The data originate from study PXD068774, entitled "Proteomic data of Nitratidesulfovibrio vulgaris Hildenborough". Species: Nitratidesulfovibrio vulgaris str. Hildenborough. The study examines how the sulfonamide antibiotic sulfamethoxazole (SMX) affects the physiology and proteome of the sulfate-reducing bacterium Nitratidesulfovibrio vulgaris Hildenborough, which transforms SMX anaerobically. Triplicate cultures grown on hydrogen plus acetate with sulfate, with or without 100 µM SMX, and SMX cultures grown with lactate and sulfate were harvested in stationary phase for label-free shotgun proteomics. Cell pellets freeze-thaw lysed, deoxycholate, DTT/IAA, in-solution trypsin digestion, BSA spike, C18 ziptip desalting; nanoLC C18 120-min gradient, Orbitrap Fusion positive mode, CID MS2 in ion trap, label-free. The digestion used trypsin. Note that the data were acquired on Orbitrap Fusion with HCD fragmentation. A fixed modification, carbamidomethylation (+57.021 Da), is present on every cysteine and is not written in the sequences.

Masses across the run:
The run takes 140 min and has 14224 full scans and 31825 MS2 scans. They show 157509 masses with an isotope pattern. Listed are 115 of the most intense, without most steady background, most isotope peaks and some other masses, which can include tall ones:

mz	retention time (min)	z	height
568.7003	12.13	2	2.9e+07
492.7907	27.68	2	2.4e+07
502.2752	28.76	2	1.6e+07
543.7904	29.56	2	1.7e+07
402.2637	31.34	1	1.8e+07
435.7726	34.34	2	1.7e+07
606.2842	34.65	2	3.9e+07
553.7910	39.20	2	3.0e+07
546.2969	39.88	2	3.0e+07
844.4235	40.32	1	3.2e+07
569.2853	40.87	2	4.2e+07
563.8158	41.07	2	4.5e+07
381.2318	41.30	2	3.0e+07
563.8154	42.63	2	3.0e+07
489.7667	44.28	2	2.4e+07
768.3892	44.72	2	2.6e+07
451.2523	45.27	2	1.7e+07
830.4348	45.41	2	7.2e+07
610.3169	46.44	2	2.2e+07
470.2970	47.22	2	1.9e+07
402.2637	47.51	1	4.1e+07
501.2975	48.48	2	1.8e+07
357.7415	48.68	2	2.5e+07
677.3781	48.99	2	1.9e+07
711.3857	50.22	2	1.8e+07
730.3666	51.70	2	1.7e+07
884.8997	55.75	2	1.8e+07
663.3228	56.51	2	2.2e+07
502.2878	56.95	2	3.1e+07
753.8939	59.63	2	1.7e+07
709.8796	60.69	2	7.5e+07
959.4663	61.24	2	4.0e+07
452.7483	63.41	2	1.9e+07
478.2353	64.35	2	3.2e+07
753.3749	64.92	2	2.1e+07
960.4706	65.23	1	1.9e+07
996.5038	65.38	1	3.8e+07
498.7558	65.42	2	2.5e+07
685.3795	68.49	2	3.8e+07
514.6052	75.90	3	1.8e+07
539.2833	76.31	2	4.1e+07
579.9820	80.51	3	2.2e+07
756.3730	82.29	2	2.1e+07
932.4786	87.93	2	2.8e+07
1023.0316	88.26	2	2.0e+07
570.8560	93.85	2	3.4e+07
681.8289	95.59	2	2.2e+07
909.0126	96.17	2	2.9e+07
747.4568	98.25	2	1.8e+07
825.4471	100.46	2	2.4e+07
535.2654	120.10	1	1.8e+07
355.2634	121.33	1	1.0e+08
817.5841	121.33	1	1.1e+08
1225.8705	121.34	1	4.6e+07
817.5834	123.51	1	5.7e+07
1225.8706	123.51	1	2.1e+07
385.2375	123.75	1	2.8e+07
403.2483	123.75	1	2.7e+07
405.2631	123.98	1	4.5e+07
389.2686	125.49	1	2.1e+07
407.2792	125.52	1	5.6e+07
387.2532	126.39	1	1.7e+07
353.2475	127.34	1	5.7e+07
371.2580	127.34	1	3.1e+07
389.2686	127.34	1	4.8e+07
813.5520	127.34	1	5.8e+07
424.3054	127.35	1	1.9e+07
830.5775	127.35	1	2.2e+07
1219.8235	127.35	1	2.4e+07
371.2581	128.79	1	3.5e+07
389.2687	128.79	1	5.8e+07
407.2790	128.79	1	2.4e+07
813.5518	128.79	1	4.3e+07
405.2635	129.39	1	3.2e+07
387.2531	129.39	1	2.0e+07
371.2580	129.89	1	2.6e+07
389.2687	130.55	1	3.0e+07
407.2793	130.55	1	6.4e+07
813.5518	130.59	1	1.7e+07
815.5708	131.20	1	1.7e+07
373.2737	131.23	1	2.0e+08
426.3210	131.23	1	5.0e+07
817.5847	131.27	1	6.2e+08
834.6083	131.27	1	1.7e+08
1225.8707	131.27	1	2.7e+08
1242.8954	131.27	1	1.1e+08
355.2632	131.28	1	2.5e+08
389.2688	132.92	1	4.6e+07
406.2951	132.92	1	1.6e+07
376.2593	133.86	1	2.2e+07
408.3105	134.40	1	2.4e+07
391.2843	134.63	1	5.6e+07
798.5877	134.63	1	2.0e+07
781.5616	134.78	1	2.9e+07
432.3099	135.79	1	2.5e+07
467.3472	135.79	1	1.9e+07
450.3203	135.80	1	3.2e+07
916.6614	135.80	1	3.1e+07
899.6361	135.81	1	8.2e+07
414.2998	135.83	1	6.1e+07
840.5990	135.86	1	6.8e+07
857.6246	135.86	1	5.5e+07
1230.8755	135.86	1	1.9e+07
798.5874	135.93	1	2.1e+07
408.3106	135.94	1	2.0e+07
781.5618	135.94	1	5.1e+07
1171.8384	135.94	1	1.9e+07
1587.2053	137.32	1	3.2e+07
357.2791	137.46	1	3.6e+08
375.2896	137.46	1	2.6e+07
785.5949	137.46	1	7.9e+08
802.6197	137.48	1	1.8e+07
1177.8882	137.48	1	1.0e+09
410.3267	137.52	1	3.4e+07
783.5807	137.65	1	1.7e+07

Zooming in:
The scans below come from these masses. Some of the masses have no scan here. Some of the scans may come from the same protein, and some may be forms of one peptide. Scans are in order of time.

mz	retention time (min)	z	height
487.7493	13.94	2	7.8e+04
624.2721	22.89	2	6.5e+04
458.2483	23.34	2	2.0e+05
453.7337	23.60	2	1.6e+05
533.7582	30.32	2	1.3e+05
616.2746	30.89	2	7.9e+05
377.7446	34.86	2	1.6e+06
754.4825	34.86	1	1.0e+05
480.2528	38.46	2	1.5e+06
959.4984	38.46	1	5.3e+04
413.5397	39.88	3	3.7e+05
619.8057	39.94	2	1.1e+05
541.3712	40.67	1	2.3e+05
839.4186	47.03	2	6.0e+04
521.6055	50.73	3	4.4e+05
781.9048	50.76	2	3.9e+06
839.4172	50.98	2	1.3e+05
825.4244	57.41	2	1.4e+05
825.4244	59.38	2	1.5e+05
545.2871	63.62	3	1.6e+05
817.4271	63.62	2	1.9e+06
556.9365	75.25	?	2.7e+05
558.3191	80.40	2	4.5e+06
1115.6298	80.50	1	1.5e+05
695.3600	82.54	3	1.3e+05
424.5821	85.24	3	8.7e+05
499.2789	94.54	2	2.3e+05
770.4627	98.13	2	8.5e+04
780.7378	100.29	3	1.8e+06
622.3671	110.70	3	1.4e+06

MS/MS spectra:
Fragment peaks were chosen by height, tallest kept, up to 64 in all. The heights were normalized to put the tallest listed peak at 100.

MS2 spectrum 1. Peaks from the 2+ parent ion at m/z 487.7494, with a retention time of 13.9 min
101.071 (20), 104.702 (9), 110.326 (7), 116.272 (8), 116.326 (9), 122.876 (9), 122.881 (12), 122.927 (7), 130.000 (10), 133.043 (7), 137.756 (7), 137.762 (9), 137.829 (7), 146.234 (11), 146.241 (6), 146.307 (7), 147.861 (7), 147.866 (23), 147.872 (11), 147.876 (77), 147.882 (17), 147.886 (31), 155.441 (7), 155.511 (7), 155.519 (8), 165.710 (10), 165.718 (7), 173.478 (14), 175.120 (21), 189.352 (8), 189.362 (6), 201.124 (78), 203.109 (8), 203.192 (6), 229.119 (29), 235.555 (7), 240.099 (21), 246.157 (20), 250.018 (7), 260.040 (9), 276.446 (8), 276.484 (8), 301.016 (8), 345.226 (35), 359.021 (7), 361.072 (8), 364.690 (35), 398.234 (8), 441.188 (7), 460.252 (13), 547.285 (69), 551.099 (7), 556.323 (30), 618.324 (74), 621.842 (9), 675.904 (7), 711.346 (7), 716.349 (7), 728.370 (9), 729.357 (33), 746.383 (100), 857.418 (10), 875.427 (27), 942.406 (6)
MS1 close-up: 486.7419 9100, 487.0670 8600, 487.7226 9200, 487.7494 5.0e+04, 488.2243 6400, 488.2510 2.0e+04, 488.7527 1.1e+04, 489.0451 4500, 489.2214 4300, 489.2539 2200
Match: VEQASDVAR
Assignment confidence: almost certain
Source protein: Polyribonucleotide nucleotidyltransferase (pnp, Q72ER6)
Marked peaks:
- 101.07: immonium Q
- 175.12: y1
- 201.12: a2
- 229.12: b2
- 246.16: y2
- 345.23: y3
- 364.69: y7-H2O(2+)
- 460.25: y4
- 547.29: y5
- 618.32: y6
- 728.37: y7-H2O
- 729.36: y7-NH3
- 746.38: y7
- 857.42: y8-H2O
- 875.43: y8

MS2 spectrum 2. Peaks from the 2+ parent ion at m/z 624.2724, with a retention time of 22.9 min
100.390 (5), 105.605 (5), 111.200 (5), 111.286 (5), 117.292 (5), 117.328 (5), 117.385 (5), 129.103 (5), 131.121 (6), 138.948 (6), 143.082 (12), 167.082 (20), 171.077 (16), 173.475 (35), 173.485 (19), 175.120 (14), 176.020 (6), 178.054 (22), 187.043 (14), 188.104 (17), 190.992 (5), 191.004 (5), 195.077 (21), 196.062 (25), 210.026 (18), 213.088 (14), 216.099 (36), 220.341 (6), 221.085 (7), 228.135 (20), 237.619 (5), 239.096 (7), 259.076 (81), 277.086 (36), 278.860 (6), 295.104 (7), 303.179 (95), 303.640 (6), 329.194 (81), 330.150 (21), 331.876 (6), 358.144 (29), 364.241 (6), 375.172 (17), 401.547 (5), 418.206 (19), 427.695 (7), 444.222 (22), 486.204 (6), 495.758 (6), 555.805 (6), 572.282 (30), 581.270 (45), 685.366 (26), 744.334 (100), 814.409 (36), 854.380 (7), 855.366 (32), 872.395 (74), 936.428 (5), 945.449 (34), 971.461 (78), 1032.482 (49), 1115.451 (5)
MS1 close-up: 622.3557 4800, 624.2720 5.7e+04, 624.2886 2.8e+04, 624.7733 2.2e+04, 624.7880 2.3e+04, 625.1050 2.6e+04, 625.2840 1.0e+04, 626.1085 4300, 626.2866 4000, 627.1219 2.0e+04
Match: EM(ox)VQYYDQR
Assignment confidence: almost certain
Source protein: Polyribonucleotide nucleotidyltransferase (pnp, Q72ER6)
Marked peaks:
- 175.12: y1
- 213.09: b2-CH4SO
- 228.14: int(VQ)
- 259.08: b2-H2O
- 277.09: b2
- 303.18: y2
- 358.14: b3-H2O
- 375.17: int(M(ox)VQ)
- 418.21: y3
- 427.70: y6-H2O(2+)
- 486.20: b4-H2O
- 581.27: y4
- 744.33: y5
- 854.38: y6-H2O
- 855.37: y6-NH3
- 872.40: y6
- 971.46: y7

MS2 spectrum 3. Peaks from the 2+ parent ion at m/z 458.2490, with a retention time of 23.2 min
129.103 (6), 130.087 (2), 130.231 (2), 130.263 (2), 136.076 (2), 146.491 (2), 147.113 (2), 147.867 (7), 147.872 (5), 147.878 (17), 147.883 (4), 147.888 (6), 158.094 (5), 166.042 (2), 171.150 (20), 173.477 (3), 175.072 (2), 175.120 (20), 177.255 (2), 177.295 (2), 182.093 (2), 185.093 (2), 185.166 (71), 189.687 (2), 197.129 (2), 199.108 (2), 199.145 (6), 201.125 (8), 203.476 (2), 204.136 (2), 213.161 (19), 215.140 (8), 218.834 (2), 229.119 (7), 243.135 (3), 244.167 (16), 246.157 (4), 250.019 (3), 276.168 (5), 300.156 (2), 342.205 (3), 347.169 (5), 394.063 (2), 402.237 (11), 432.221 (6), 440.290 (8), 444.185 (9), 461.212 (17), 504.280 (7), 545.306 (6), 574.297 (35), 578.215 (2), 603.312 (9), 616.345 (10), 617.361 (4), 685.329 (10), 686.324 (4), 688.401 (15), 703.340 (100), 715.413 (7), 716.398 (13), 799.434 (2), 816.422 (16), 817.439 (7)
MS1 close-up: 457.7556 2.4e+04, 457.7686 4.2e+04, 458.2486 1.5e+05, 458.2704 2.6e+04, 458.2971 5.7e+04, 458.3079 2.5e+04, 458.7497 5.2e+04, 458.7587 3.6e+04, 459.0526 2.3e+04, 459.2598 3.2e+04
Match: VIEINGDR
Assignment confidence: almost certain
Source protein: Polyribonucleotide nucleotidyltransferase (pnp, Q72ER6)
Marked peaks:
- 158.09: y1-NH3
- 175.12: y1
- 185.17: a2
- 213.16: b2
- 215.14: int(IE-CO)
- 243.14: int(IE)
- 342.21: b3
- 347.17: y3
- 444.19: y4-NH3
- 461.21: y4
- 574.30: y5
- 685.33: y6-H2O
- 703.34: y6
- 816.42: y7
Likely co-fragmented peptide: QAVALGEAR/2 at m/z 457.76, with y2 246.16, y4 432.22, y5 545.31, y6 616.35, y7 715.41

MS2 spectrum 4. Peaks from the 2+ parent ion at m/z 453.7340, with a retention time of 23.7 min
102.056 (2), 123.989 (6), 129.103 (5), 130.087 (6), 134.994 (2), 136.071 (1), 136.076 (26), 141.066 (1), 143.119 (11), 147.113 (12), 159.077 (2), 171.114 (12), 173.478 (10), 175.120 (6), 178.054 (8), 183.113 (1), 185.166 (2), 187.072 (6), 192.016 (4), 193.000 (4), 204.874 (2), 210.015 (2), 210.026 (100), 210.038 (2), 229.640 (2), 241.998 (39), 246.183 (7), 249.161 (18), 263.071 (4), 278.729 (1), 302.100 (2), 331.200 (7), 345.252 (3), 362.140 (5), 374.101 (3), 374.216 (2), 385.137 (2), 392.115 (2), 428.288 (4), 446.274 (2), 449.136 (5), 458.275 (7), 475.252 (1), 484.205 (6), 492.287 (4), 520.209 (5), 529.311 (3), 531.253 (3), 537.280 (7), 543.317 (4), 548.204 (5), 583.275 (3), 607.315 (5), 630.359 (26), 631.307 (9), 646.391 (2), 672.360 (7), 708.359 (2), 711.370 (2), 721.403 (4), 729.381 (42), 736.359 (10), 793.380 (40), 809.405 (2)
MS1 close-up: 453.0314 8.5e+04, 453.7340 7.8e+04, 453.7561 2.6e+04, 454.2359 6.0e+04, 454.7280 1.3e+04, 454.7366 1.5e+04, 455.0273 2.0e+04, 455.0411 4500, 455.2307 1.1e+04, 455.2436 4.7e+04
Match: LGEDM(ox)VVK
Assignment confidence: almost certain
Source protein: Polyribonucleotide nucleotidyltransferase (pnp, Q72ER6)
Marked peaks:
- 102.06: immonium E
- 129.10: y1-H2O
- 130.09: y1-NH3
- 143.12: a2
- 147.11: y1
- 171.11: b2
- 246.18: y2
- 302.10: int(GED)
- 345.25: y3
- 362.14: int(DM(ox)V)
- 374.10: int(EDM(ox)-H2O)
- 392.12: int(EDM(ox))
- 428.29: y4-CH4SO
- 449.14: int(GEDM(ox))
- 492.29: y4
- 543.32: y5-CH4SO
- 607.32: y5
- 672.36: y6-CH4SO
- 729.38: y7-CH4SO
- 736.36: y6
- 793.38: y7

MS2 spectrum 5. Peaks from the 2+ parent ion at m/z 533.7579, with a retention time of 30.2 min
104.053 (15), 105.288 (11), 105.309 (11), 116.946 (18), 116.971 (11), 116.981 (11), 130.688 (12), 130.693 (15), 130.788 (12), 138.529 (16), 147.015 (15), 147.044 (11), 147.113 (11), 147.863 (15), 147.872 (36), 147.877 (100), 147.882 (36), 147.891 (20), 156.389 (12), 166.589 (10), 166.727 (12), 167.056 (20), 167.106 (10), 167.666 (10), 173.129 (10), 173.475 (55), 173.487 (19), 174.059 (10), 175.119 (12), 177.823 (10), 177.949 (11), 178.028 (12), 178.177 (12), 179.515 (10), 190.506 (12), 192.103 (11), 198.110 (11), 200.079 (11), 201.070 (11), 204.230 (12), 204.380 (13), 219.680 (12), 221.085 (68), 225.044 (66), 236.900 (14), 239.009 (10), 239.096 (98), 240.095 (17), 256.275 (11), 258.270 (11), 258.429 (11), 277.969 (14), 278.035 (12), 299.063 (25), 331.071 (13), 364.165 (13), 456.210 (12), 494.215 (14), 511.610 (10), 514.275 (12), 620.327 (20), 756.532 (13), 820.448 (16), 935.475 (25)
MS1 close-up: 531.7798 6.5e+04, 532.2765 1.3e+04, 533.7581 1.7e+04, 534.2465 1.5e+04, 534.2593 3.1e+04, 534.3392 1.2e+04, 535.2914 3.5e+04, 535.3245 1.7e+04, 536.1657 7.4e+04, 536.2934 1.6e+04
Match: MDSLTGDVTK
Assignment confidence: highly likely
Source protein: Polyribonucleotide nucleotidyltransferase (pnp, Q72ER6)
Marked peaks:
- 104.05: immonium M
- 147.11: y1
- 620.33: y6
- 820.45: y8
- 935.48: y9

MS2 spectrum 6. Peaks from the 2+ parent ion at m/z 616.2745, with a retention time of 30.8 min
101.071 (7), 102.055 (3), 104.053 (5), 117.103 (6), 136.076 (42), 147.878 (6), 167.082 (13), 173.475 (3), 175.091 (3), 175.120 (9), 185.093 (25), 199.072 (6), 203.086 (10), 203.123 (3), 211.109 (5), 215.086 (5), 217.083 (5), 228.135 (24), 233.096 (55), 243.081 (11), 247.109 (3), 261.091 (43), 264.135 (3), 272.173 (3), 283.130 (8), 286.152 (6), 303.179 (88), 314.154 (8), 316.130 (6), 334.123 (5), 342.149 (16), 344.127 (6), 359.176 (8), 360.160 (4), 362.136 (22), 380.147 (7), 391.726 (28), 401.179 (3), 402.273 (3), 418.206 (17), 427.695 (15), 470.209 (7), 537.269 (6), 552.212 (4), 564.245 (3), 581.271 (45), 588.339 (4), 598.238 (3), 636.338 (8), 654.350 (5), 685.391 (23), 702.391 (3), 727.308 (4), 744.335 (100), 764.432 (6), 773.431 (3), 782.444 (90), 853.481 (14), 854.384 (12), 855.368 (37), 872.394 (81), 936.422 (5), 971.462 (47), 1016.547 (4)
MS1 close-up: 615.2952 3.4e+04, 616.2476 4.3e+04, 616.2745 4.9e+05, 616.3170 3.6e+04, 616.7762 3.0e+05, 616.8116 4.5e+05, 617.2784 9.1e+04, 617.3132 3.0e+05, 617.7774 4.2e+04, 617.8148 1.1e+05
Relative to scan 2, the neutral mass is about 16.00 Da lighter. The peaks in common include scan 2's y1, y2, y3, y4, y5, y6 and y7. Shifted by that mass: scan 2's b2 to 261.09.
Match: EMVQYYDQR
Assignment confidence: almost certain
Source protein: Polyribonucleotide nucleotidyltransferase (pnp, Q72ER6)
Marked peaks:
- 101.07: immonium Q
- 102.06: a1
- 104.05: immonium M
- 136.08: immonium Y
- 175.12: y1
- 228.14: int(VQ)
- 233.10: a2
- 243.08: b2-H2O
- 261.09: b2
- 286.15: y2-NH3
- 303.18: y2
- 342.15: b3-H2O
- 359.18: int(MVQ)
- 360.16: b3
- 401.18: y3-NH3
- 418.21: y3
- 427.70: y6-H2O(2+)
- 470.21: b4-H2O
- 564.25: y4-NH3
- 581.27: y4
- 727.31: y5-NH3
- 744.34: y5
- 854.38: y6-H2O
- 855.37: y6-NH3
- 872.39: y6
- 971.46: y7
Likely co-fragmented peptide: ESYAPPGEGVVK/2 at m/z 616.81, with b2 217.08, b3 380.15, y4 402.27, y6 588.34, y7 685.39, y8 782.44, y9 853.48, y10 1016.55

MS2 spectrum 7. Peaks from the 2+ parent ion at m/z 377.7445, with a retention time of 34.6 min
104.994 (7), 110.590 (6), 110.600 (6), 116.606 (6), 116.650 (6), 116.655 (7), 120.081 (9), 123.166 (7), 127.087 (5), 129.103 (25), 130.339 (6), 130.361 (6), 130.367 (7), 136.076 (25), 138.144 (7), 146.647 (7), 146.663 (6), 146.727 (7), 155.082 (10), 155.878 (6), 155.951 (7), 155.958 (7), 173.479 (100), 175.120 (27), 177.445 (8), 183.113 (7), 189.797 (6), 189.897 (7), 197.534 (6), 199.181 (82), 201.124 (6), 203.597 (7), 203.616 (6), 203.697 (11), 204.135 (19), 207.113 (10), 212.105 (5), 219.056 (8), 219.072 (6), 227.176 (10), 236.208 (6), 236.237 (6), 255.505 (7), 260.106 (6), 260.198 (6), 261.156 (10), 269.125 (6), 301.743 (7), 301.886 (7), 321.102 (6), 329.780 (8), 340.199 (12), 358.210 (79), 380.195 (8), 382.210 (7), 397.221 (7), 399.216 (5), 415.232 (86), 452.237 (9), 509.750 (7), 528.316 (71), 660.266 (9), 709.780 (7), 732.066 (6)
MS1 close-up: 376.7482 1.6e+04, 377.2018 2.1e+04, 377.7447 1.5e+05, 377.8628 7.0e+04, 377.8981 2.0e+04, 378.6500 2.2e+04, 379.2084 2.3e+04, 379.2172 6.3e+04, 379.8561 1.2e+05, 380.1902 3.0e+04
Match: IIIGPGGK
Assignment confidence: almost certain
Source protein: Polyribonucleotide nucleotidyltransferase (pnp, Q72ER6)
Marked peaks:
- 129.10: y1-H2O
- 199.18: a2
- 204.14: y2
- 212.11: int(GPG)
- 227.18: b2
- 261.16: y3
- 269.13: int(GPGG)
- 340.20: y4-H2O
- 358.21: y4
- 415.23: y5
- 528.32: y6

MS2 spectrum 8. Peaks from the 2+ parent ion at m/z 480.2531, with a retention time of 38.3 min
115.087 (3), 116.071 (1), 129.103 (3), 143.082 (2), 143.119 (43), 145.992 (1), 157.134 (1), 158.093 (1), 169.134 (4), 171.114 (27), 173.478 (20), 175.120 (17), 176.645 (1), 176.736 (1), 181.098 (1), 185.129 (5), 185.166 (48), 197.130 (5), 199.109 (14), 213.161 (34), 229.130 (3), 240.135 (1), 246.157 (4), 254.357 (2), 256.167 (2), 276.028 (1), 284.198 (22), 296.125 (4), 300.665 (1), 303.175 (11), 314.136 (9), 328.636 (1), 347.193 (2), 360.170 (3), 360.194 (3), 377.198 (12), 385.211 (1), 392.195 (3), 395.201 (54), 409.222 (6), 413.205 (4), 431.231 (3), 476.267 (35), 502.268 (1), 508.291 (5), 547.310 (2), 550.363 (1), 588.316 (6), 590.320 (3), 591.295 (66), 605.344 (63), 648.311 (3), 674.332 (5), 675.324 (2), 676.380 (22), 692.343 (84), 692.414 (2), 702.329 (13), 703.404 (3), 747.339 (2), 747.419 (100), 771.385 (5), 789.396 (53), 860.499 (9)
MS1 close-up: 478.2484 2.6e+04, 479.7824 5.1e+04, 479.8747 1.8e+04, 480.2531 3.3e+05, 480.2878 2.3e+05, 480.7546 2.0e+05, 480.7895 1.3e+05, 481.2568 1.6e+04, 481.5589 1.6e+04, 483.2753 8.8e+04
Match: GLPTDVMAR
Assignment confidence: almost certain
Source protein: Polyribonucleotide nucleotidyltransferase (pnp, Q72ER6)
Marked peaks:
- 143.12: a2
- 158.09: y1-NH3
- 171.11: b2
- 175.12: y1
- 181.10: int(PT-H2O)
- 199.11: int(PT)
- 229.13: y2-NH3
- 246.16: y2
- 296.13: int(PTD-H2O)
- 314.14: int(PTD)
- 360.17: y3-NH3
- 377.20: y3
- 395.20: y7(2+)
- 413.21: int(PTDV)
- 476.27: y4
- 591.30: y5
- 674.33: y6-H2O
- 692.34: y6
- 771.39: y7-H2O
- 789.40: y7
Likely co-fragmented peptide: VLAAPVYAR/2 at m/z 480.29, with b2 213.16, b3 284.20, y3 409.22, y4 508.29, y5 605.34, y6 676.38, y7 747.42, y8 860.50

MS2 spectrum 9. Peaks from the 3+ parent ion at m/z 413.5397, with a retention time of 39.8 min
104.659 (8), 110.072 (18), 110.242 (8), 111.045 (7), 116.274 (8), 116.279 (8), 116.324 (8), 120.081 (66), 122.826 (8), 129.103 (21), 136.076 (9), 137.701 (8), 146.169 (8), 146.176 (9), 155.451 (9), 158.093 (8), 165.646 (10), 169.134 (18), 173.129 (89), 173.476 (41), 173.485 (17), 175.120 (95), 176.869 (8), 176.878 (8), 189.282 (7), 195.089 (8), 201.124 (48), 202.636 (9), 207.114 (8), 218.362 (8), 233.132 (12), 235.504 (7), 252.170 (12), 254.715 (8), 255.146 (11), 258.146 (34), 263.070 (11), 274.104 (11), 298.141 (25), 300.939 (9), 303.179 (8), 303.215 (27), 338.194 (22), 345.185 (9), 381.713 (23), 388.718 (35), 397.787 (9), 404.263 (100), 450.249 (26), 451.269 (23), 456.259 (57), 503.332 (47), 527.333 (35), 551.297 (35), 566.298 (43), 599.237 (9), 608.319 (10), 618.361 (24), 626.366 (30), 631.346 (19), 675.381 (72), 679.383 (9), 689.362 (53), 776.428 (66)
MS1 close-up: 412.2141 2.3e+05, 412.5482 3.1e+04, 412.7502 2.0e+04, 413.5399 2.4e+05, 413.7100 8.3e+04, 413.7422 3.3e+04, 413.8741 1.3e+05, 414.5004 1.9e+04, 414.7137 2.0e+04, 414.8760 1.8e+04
Match: M(ox)DSLTGDVTKR
Assignment confidence: almost certain
Source protein: Polyribonucleotide nucleotidyltransferase (pnp, Q72ER6)
Marked peaks:
- 158.09: y1-NH3
- 175.12: y1
- 202.64: y3(2+)
- 252.17: y4(2+)
- 263.07: b2
- 274.10: int(TGD)
- 303.22: y2
- 338.19: y6(2+)
- 388.72: y7(2+)
- 404.26: y3
- 503.33: y4
- 618.36: y5
- 675.38: y6
- 776.43: y7

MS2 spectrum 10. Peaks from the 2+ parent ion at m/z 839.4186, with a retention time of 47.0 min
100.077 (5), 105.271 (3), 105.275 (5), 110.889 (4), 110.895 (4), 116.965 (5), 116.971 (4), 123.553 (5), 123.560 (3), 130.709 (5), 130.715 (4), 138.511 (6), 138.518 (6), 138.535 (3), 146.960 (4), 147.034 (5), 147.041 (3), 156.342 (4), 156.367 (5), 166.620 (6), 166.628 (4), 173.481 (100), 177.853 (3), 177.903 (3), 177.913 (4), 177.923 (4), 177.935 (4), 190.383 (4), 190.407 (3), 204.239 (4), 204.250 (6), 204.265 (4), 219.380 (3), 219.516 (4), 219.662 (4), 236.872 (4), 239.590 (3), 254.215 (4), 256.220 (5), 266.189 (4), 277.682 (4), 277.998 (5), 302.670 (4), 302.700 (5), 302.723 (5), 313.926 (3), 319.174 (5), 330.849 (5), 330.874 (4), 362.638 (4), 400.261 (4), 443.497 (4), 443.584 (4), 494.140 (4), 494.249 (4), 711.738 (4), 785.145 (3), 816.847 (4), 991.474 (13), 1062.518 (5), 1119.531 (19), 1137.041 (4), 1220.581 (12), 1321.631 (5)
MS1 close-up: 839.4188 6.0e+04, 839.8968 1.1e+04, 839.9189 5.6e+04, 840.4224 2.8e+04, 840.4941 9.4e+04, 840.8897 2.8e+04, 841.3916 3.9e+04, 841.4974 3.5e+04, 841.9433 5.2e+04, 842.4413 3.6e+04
Match: AITATTGASIDIEDSGR
Assignment confidence: highly likely
Source protein: Polyribonucleotide nucleotidyltransferase (pnp, Q72ER6)
Marked peaks:
- 319.17: y3
- 991.47: y9
- 1062.52: y10
- 1119.53: y11
- 1220.58: y12
- 1321.63: y13

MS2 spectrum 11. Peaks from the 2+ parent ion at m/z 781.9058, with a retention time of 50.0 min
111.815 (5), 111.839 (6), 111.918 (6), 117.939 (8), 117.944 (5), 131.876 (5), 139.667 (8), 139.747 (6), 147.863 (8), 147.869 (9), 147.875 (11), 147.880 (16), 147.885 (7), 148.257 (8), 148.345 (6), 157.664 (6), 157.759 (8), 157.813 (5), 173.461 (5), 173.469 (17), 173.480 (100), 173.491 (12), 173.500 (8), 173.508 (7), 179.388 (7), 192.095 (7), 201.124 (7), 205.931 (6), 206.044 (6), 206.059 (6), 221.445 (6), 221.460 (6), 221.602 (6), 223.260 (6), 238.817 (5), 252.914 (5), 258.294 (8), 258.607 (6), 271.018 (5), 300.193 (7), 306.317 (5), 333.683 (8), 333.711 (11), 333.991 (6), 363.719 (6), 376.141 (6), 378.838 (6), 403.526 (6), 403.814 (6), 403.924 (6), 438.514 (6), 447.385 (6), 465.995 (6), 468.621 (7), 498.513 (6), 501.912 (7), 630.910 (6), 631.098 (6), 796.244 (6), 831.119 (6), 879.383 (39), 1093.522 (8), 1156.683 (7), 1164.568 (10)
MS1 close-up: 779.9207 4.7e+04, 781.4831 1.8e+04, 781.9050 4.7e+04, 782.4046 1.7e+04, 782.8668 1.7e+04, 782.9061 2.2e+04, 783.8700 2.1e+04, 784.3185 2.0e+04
Match: SLVVATLGSSTDEQR
Assignment confidence: highly likely
Source protein: Polyribonucleotide nucleotidyltransferase (pnp, Q72ER6)
Marked peaks:
- 201.12: b2
- 300.19: b3
- 879.38: y8
- 1093.52: y10
- 1164.57: y11

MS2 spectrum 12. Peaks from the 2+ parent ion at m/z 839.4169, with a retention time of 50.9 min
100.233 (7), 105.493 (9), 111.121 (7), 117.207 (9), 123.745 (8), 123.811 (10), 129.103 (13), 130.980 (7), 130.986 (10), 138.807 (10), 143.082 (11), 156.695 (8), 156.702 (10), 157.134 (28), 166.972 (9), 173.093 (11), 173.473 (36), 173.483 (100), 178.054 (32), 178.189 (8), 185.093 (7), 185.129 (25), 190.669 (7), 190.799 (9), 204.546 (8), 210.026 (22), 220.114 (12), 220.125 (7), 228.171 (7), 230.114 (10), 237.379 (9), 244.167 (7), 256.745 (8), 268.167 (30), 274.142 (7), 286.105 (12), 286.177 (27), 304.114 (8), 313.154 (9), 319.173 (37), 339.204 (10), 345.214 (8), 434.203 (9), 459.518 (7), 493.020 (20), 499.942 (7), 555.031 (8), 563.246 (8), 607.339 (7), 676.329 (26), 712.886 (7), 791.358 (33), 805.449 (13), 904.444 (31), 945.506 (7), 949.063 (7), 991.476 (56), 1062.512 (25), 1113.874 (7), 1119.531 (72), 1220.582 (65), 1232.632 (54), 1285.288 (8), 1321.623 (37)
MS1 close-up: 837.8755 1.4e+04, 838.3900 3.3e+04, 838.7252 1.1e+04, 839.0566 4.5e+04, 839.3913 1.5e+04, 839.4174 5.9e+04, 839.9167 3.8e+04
Same precursor as scan 10, but 4 min later. Shared peaks include that scan's y3, y9, y10, y11, y12 and y13.
Match: AITATTGASIDIEDSGR
Assignment confidence: almost certain
Source protein: Polyribonucleotide nucleotidyltransferase (pnp, Q72ER6)
Marked peaks:
- 157.13: a2
- 173.09: int(TA)
- 185.13: b2
- 230.11: int(TGA)
- 268.17: b3-H2O
- 274.14: int(TAT)
- 286.18: b3
- 319.17: y3
- 339.20: b4-H2O
- 434.20: y4
- 563.25: y5
- 676.33: y6
- 791.36: y7
- 904.44: y8
- 991.48: y9
- 1062.51: y10
- 1119.53: y11
- 1220.58: y12
- 1321.62: y13

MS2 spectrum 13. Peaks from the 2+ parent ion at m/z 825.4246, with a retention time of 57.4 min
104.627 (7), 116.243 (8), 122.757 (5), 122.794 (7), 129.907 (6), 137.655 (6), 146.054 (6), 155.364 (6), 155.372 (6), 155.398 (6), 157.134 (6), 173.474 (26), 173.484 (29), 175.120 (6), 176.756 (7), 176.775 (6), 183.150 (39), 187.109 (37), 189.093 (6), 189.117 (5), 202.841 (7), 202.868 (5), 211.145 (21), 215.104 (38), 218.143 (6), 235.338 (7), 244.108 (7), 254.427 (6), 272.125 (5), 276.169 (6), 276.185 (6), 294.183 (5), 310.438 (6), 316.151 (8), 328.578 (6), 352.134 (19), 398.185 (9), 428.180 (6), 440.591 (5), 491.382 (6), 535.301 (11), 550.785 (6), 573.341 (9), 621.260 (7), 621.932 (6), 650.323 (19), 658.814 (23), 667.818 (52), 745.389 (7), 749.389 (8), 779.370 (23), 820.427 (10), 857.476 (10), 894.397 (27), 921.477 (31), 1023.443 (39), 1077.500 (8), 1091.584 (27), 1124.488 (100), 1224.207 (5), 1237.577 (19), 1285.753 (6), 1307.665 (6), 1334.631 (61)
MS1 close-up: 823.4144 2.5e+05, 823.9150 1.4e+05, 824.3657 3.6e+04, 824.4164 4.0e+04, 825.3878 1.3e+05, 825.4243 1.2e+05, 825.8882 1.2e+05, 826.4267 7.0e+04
Match: IAGTSEGITAVQM(ox)DIK
Assignment confidence: highly likely
Source protein: Polyribonucleotide nucleotidyltransferase (pnp, Q72ER6)
Marked peaks:
- 157.13: a2
- 650.32: y5
- 749.39: y6
- 820.43: y7
- 857.48: y8-CH4SO
- 921.48: y8
- 1091.58: y10
- 1307.67: y12
Likely co-fragmented peptide: DVTPLTEDEDAAFAR/2 at m/z 825.39, with y1 175.12, b2 215.10, b3 316.15, y5 535.30, y7 779.37, y8 894.40, y9 1023.44, y10 1124.49, y11 1237.58, y12 1334.63

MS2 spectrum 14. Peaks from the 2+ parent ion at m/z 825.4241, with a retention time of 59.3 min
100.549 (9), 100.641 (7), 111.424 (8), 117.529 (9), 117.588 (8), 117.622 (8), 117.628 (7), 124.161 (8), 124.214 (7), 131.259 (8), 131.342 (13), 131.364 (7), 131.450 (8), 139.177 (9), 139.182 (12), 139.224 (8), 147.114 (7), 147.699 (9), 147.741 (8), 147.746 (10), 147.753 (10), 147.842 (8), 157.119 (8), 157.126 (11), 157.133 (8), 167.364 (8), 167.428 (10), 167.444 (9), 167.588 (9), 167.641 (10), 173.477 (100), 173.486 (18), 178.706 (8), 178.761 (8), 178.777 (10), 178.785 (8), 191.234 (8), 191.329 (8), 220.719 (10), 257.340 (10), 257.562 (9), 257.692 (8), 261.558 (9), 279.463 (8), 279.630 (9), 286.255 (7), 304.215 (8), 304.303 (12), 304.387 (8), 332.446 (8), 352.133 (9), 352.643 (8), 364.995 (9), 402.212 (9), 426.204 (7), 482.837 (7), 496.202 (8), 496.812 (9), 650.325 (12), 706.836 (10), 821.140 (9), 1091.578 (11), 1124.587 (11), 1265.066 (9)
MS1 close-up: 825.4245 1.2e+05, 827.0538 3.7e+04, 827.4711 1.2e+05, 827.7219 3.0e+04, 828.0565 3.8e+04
Match: IAGTSEGITAVQM(ox)DIK
Assignment confidence: about even
Source protein: Polyribonucleotide nucleotidyltransferase (pnp, Q72ER6), if the peptide is right
Marked peaks:
- 147.11: y1
- 157.13: a2
- 650.33: y5
- 1091.58: y10

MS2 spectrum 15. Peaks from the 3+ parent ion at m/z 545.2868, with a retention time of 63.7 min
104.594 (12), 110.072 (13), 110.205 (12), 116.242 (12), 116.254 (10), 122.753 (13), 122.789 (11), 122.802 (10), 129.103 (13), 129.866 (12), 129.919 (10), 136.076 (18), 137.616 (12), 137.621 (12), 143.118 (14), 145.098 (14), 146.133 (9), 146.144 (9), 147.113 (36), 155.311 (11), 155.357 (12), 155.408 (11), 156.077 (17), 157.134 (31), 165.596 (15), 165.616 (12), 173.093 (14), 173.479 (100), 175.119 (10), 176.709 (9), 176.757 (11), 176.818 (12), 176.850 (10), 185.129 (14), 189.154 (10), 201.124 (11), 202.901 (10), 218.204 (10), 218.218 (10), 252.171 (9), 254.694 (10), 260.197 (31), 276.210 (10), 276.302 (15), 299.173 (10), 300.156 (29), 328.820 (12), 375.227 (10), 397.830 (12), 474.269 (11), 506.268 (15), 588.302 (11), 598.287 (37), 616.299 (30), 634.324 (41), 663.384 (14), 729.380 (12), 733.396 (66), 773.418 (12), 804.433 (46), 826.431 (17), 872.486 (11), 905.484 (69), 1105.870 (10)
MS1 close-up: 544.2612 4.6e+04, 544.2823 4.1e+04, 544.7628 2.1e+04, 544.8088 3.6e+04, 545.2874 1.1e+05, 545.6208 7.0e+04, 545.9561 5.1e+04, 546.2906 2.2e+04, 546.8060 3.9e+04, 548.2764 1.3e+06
Compared with scan 13, this peptide measures about 16.00 Da lighter. Moved by the same mass: scan 13's y5 to 634.32, y6 to 733.40, y7 to 804.43, y8 to 905.48.
Match: IAGTSEGITAVQMDIK
Assignment confidence: almost certain
Source protein: Polyribonucleotide nucleotidyltransferase (pnp, Q72ER6)
Marked peaks:
- 129.10: y1-H2O
- 147.11: y1
- 157.13: a2
- 185.13: b2
- 260.20: y2
- 299.17: int(AVQ)
- 300.16: int(EGI)
- 375.23: y3
- 506.27: y4
- 588.30: a7
- 598.29: b7-H2O
- 616.30: b7
- 634.32: y5
- 729.38: b8
- 733.40: y6
- 804.43: y7
- 905.48: y8

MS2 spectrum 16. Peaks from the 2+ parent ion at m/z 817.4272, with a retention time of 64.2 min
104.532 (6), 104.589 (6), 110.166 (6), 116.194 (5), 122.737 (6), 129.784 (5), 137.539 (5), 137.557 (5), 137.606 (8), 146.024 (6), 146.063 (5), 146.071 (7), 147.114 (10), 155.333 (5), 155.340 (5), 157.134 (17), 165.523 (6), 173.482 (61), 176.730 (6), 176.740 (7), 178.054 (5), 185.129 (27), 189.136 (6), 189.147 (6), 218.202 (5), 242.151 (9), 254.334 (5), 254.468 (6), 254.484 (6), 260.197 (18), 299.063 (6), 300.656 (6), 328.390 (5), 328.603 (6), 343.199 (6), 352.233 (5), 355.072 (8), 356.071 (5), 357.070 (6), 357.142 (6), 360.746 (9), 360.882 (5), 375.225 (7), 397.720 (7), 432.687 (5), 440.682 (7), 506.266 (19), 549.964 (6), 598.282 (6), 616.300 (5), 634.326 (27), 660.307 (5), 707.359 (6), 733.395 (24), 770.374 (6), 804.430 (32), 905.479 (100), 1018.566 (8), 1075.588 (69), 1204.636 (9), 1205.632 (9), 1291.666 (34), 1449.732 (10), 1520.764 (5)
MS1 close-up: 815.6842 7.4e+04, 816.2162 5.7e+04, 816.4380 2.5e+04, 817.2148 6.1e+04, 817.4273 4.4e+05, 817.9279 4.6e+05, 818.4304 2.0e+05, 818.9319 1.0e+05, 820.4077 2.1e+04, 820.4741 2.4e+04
Same neutral mass as scan 15, at another charge. Recurring here: scan 15's y1, y2, y3, y4, y5, y6, y7 and y8.
Match: IAGTSEGITAVQMDIK
Assignment confidence: almost certain
Source protein: Polyribonucleotide nucleotidyltransferase (pnp, Q72ER6)
Marked peaks:
- 147.11: y1
- 157.13: a2
- 185.13: b2
- 242.15: b3
- 260.20: y2
- 343.20: b4
- 375.23: y3
- 506.27: y4
- 598.28: b7-H2O
- 616.30: b7
- 634.33: y5
- 733.40: y6
- 804.43: y7
- 905.48: y8
- 1018.57: y9
- 1075.59: y10
- 1204.64: y11
- 1205.63: y11+i
- 1291.67: y12
- 1449.73: y14
- 1520.76: y15

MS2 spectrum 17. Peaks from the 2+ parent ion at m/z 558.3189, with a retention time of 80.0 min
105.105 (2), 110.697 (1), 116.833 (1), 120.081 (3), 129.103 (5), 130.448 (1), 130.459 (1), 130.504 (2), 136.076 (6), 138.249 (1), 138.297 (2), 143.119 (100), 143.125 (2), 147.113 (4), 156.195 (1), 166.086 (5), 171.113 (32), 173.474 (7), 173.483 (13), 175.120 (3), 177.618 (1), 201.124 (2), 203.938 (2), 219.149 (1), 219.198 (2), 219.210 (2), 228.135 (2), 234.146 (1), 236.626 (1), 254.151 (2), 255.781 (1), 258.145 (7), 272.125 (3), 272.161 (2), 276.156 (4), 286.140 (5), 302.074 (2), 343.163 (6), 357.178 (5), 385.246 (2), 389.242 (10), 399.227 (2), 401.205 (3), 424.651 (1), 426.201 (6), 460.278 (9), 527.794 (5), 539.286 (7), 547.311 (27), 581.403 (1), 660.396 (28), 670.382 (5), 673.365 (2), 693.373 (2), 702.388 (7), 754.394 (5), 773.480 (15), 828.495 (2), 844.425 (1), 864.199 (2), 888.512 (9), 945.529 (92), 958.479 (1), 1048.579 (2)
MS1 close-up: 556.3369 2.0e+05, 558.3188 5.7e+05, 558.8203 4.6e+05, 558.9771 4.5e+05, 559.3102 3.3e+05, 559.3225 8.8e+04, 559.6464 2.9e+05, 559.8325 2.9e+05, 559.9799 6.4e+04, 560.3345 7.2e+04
Match: AVGDILSALEK
Assignment confidence: almost certain
Source protein: Polyribonucleotide nucleotidyltransferase (pnp, Q72ER6)
Marked peaks:
- 129.10: y1-H2O
- 143.12: a2
- 147.11: y1
- 171.11: b2
- 201.12: int(LS)
- 228.14: b3
- 254.15: int(LSA-H2O)
- 258.15: y2-H2O
- 272.13: int(VGD)
- 272.16: int(LSA)
- 276.16: y2
- 286.14: int(GDI)
- 343.16: b4
- 385.25: int(ILSA)
- 389.24: y3
- 399.23: int(GDIL)
- 401.21: int(SALE)
- 460.28: y4
- 547.31: y5
- 660.40: y6
- 773.48: y7
- 888.51: y8
- 945.53: y9

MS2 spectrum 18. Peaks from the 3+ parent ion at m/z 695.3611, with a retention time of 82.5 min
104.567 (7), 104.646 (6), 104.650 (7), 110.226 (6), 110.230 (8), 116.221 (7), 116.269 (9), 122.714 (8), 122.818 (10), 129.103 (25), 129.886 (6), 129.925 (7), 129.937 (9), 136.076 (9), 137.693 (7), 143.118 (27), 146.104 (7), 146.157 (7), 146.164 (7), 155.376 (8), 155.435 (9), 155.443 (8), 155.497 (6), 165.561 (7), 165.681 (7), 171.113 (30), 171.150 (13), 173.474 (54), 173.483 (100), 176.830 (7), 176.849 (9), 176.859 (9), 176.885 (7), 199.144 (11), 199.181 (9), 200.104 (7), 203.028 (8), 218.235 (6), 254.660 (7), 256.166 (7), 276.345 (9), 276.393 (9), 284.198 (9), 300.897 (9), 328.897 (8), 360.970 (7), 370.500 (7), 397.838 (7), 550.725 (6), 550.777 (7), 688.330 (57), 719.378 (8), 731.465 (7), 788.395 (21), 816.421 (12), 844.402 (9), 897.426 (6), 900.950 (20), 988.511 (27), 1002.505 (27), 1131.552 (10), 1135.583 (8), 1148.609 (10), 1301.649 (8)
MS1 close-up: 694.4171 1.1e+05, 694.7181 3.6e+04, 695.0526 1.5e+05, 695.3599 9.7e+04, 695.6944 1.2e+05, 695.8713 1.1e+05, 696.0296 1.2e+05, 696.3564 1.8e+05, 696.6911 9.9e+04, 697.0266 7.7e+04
Match: AVLLEEQGIEWKPEDTAR
Assignment confidence: highly likely
Source protein: Polyribonucleotide nucleotidyltransferase (pnp, Q72ER6)
Marked peaks:
- 143.12: a2
- 171.11: b2
- 284.20: b3
- 688.33: y6
- 816.42: y7
- 844.40: y14(2+)
- 900.95: y15(2+)
- 1002.51: y8
- 1131.55: y9
- 1301.65: y11

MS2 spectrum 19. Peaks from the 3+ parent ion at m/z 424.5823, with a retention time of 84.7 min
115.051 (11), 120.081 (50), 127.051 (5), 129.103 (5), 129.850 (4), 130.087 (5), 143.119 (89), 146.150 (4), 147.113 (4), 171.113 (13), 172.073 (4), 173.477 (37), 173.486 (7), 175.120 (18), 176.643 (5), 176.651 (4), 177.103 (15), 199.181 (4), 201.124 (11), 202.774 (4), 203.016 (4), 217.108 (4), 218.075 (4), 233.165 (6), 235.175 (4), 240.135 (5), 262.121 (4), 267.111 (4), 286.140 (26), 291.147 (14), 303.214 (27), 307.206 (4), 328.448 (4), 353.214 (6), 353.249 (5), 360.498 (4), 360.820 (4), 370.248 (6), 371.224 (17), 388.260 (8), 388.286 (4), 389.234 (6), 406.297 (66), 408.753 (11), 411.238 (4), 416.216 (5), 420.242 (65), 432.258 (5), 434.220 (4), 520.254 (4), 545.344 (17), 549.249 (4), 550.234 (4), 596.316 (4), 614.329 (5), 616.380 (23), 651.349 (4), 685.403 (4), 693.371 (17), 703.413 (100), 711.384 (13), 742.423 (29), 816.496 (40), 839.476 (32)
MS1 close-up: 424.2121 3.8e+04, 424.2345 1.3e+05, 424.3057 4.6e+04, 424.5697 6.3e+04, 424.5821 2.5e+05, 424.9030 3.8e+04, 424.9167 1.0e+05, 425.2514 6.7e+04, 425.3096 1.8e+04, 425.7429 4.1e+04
Against scan 17, this peptide measures about 156.10 Da heavier. Shared peaks include that scan's b2. Shifted by that mass: that scan's y1 to 303.21 (y2 here), y2 to 432.26 (y3 here), y3 to 545.34 (y4 here), y4 to 616.38 (y5 here), y5 to 703.41 (y6 here).
Match: AVGDILSALEKR
Assignment confidence: almost certain
Source protein: Polyribonucleotide nucleotidyltransferase (pnp, Q72ER6)
Marked peaks:
- 143.12: a2
- 171.11: b2
- 175.12: y1
- 286.14: int(GDI)
- 303.21: y2
- 408.75: y7(2+)
- 432.26: y3
- 545.34: y4
- 616.38: y5
- 685.40: y6-H2O
- 703.41: y6
- 816.50: y7
Likely co-fragmented peptide: GGGFIPGIRPGDK/3 at m/z 424.24, with b2 115.05, y1 147.11, b3 172.07, y4 416.22, y7 742.42, y8 839.48

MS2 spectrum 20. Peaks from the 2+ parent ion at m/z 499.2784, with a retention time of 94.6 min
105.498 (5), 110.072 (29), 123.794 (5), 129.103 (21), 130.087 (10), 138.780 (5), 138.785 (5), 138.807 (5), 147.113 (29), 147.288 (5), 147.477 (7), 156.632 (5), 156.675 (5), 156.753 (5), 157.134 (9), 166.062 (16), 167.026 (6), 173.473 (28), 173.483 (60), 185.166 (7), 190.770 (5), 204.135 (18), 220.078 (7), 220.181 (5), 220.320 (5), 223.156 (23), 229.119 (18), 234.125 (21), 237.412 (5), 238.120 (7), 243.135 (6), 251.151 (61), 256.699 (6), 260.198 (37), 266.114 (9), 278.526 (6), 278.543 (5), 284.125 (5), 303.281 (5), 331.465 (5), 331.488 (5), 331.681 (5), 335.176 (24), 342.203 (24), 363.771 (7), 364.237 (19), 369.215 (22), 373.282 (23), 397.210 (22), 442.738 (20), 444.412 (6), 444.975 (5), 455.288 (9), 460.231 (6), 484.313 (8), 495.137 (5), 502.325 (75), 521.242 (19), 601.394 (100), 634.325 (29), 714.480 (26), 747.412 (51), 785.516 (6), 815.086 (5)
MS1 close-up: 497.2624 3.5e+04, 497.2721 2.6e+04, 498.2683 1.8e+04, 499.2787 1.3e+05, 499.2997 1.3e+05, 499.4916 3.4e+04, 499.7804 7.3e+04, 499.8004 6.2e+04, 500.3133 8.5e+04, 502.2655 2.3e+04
Match: LHILGEMGK
Assignment confidence: almost certain
Source protein: Polyribonucleotide nucleotidyltransferase (pnp, Q72ER6)
Marked peaks:
- 110.07: immonium H
- 129.10: y1-H2O
- 130.09: y1-NH3
- 147.11: y1
- 204.14: y2
- 223.16: a2
- 251.15: b2
- 335.18: y3
- 364.24: b3
- 442.74: y8(2+)
- 521.24: y5
- 634.33: y6
- 747.41: y7

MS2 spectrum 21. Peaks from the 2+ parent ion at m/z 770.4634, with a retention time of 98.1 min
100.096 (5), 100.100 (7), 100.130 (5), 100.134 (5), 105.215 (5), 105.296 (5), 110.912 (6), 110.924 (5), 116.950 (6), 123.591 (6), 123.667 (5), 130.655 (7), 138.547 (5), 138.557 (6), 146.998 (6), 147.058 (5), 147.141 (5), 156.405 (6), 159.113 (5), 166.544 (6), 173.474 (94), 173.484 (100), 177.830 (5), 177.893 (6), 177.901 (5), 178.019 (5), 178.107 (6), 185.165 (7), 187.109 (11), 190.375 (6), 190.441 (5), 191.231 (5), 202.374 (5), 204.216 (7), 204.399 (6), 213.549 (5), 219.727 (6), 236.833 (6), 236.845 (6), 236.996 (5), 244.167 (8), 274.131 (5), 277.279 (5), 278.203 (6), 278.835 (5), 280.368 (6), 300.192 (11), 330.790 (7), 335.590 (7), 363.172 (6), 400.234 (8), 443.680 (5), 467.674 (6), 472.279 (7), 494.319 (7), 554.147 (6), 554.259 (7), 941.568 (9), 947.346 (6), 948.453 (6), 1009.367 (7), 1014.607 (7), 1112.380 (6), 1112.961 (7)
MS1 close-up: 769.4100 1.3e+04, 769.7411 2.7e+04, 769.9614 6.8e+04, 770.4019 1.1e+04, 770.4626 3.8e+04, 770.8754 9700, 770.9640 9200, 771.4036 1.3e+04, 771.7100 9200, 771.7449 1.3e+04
Match: no reliable match

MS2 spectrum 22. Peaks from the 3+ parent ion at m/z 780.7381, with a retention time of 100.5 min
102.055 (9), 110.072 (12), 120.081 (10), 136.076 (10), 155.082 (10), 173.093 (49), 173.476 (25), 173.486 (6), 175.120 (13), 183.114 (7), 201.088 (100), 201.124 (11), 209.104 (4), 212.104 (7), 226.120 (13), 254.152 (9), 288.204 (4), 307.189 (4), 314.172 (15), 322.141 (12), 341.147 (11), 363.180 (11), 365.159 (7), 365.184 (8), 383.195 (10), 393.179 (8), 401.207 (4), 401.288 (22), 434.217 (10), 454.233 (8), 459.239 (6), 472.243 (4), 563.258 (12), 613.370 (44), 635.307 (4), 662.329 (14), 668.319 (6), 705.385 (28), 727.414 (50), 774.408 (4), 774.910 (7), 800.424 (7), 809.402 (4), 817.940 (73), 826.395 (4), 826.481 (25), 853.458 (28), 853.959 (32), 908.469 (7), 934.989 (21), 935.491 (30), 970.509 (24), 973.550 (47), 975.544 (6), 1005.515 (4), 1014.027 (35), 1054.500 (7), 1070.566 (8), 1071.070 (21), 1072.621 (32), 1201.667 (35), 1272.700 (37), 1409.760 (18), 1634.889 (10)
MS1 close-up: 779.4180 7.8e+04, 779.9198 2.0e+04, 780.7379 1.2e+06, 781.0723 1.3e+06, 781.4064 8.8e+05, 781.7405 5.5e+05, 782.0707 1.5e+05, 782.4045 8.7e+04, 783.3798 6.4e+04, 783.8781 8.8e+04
Match: AELSAYAPQHAEVFVNPDIIR
Assignment confidence: almost certain
Source protein: Polyribonucleotide nucleotidyltransferase (pnp, Q72ER6)
Marked peaks:
- 102.06: immonium E
- 110.07: immonium H
- 120.08: immonium F
- 136.08: immonium Y
- 173.09: a2
- 175.12: y1
- 183.11: int(LS-H2O)
- 201.09: b2
- 201.12: int(LS)
- 209.10: int(HA)
- 212.10: int(NP)
- 226.12: int(PQ)
- 288.20: y2
- 307.19: y5(2+)
- 314.17: b3
- 322.14: int(SAY)
- 363.18: int(PQH)
- 383.20: b4-H2O
- 393.18: int(SAYA)
- 401.21: b4
- 401.29: y3
- 434.22: int(APQH)
- 454.23: b5-H2O
- 472.24: b5
- 563.26: int(PQHAE)
- 613.37: y5
- 635.31: b6
- 662.33: int(PQHAEV)
- 705.39: y12(2+)
- 727.41: y6
- 817.94: y14(2+)
- 826.48: y7
- 853.46: y15(2+)
- 853.96: y15(2+)+i
- 934.99: y16(2+)
- 935.49: y16(2+)+i
- 970.51: y17(2+)
- 973.55: y8
- 1005.52: y18-NH3(2+)
- 1014.03: y18(2+)
- 1070.57: y19(2+)
- 1072.62: y9
- 1201.67: y10
- 1272.70: y11
- 1409.76: y12

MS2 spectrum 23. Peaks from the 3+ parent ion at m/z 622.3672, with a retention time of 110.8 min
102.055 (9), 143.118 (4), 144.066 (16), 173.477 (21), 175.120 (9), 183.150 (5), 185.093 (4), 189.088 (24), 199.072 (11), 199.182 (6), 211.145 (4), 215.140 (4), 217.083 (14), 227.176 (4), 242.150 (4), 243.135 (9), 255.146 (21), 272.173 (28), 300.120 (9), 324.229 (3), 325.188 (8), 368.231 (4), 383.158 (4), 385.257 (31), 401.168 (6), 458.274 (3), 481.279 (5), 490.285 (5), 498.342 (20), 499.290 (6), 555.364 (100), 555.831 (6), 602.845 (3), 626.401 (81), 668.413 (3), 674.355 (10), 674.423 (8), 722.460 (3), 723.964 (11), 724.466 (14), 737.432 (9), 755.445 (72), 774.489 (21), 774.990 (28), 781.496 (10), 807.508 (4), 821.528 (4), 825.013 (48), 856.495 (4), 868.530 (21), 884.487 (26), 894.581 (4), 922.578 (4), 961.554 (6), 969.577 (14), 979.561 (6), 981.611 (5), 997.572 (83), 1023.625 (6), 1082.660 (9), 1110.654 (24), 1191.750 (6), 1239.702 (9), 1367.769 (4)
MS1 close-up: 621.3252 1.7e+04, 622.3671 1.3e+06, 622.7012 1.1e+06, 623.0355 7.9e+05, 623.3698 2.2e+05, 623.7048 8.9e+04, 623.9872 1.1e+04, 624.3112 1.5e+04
Match: DTTTVRPILIEAGILPR
Assignment confidence: almost certain
Source protein: Polyribonucleotide nucleotidyltransferase (pnp, Q72ER6)
Marked peaks:
- 102.06: immonium E
- 175.12: y1
- 183.15: int(PI-CO)
- 189.09: a2
- 199.07: b2-H2O
- 199.18: int(IL-CO)
- 211.15: int(PI)
- 215.14: int(IE-CO)
- 217.08: b2
- 227.18: int(IL)
- 242.15: int(AGI)
- 243.14: int(IE)
- 255.15: y2-NH3
- 272.17: y2
- 300.12: b3-H2O
- 324.23: int(PIL)
- 368.23: y3-NH3
- 385.26: y3
- 401.17: b4-H2O
- 458.27: int(TTVR)
- 490.29: b9-H2O(2+)
- 498.34: y4
- 499.29: b9(2+)
- 555.36: y5
- 555.83: b10(2+)
- 626.40: y6
- 674.36: b6
- 723.96: y13(2+)
- 724.47: y13(2+)+i
- 737.43: y7-H2O
- 755.45: y7
- 774.49: y14(2+)
- 774.99: y14(2+)+i
- 825.01: y15(2+)
- 856.50: a8
- 868.53: y8
- 884.49: b8
- 969.58: a9
- 979.56: b9-H2O
- 981.61: y9
- 997.57: b9
- 1082.66: a10
- 1110.65: b10
- 1191.75: y11
- 1239.70: b11
- 1367.77: b13

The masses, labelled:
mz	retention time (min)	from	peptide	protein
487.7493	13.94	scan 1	VEQASDVAR	pnp
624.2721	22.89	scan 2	EM(ox)VQYYDQR	pnp
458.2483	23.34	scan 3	VIEINGDR	pnp
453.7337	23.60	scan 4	LGEDM(ox)VVK	pnp
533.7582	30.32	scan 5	MDSLTGDVTK	pnp
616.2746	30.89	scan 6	EMVQYYDQR	pnp
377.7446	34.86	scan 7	IIIGPGGK	pnp
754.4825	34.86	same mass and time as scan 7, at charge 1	IIIGPGGK	pnp
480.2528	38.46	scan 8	GLPTDVMAR	pnp
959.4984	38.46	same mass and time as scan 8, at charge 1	GLPTDVMAR	pnp
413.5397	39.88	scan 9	M(ox)DSLTGDVTKR	pnp
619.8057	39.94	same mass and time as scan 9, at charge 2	M(ox)DSLTGDVTKR	pnp
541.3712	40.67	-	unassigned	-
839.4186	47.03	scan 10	AITATTGASIDIEDSGR	pnp
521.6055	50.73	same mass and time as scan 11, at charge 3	SLVVATLGSSTDEQR	pnp
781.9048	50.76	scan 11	SLVVATLGSSTDEQR	pnp
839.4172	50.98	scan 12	AITATTGASIDIEDSGR	pnp
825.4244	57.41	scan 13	IAGTSEGITAVQM(ox)DIK	pnp
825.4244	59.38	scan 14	IAGTSEGITAVQM(ox)DIK (uncertain)	pnp, if the peptide is right
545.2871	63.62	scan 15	IAGTSEGITAVQMDIK	pnp
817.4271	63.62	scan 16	IAGTSEGITAVQMDIK	pnp
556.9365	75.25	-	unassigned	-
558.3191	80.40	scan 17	AVGDILSALEK	pnp
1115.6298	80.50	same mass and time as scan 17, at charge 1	AVGDILSALEK	pnp
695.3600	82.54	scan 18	AVLLEEQGIEWKPEDTAR	pnp
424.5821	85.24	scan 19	AVGDILSALEKR	pnp
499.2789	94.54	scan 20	LHILGEMGK	pnp
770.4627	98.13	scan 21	unassigned	-
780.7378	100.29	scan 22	AELSAYAPQHAEVFVNPDIIR	pnp
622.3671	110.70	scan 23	DTTTVRPILIEAGILPR	pnp

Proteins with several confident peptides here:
- Scans 1, 2, 3, 4, 5, 6, 7, 8, 9, 10, 11, 12, 13, 15, 16, 17, 18, 19, 20, 22 and 23: 17 peptides of Polyribonucleotide nucleotidyltransferase (pnp, Q72ER6). These scans cover residues 299-310, 327-343, 357-382, 501-516, 519-527, 537-545, 552-580, 584-600, 616-624, 665-689 and 696-713 of its 760 residues. Scan 14 may belong here too.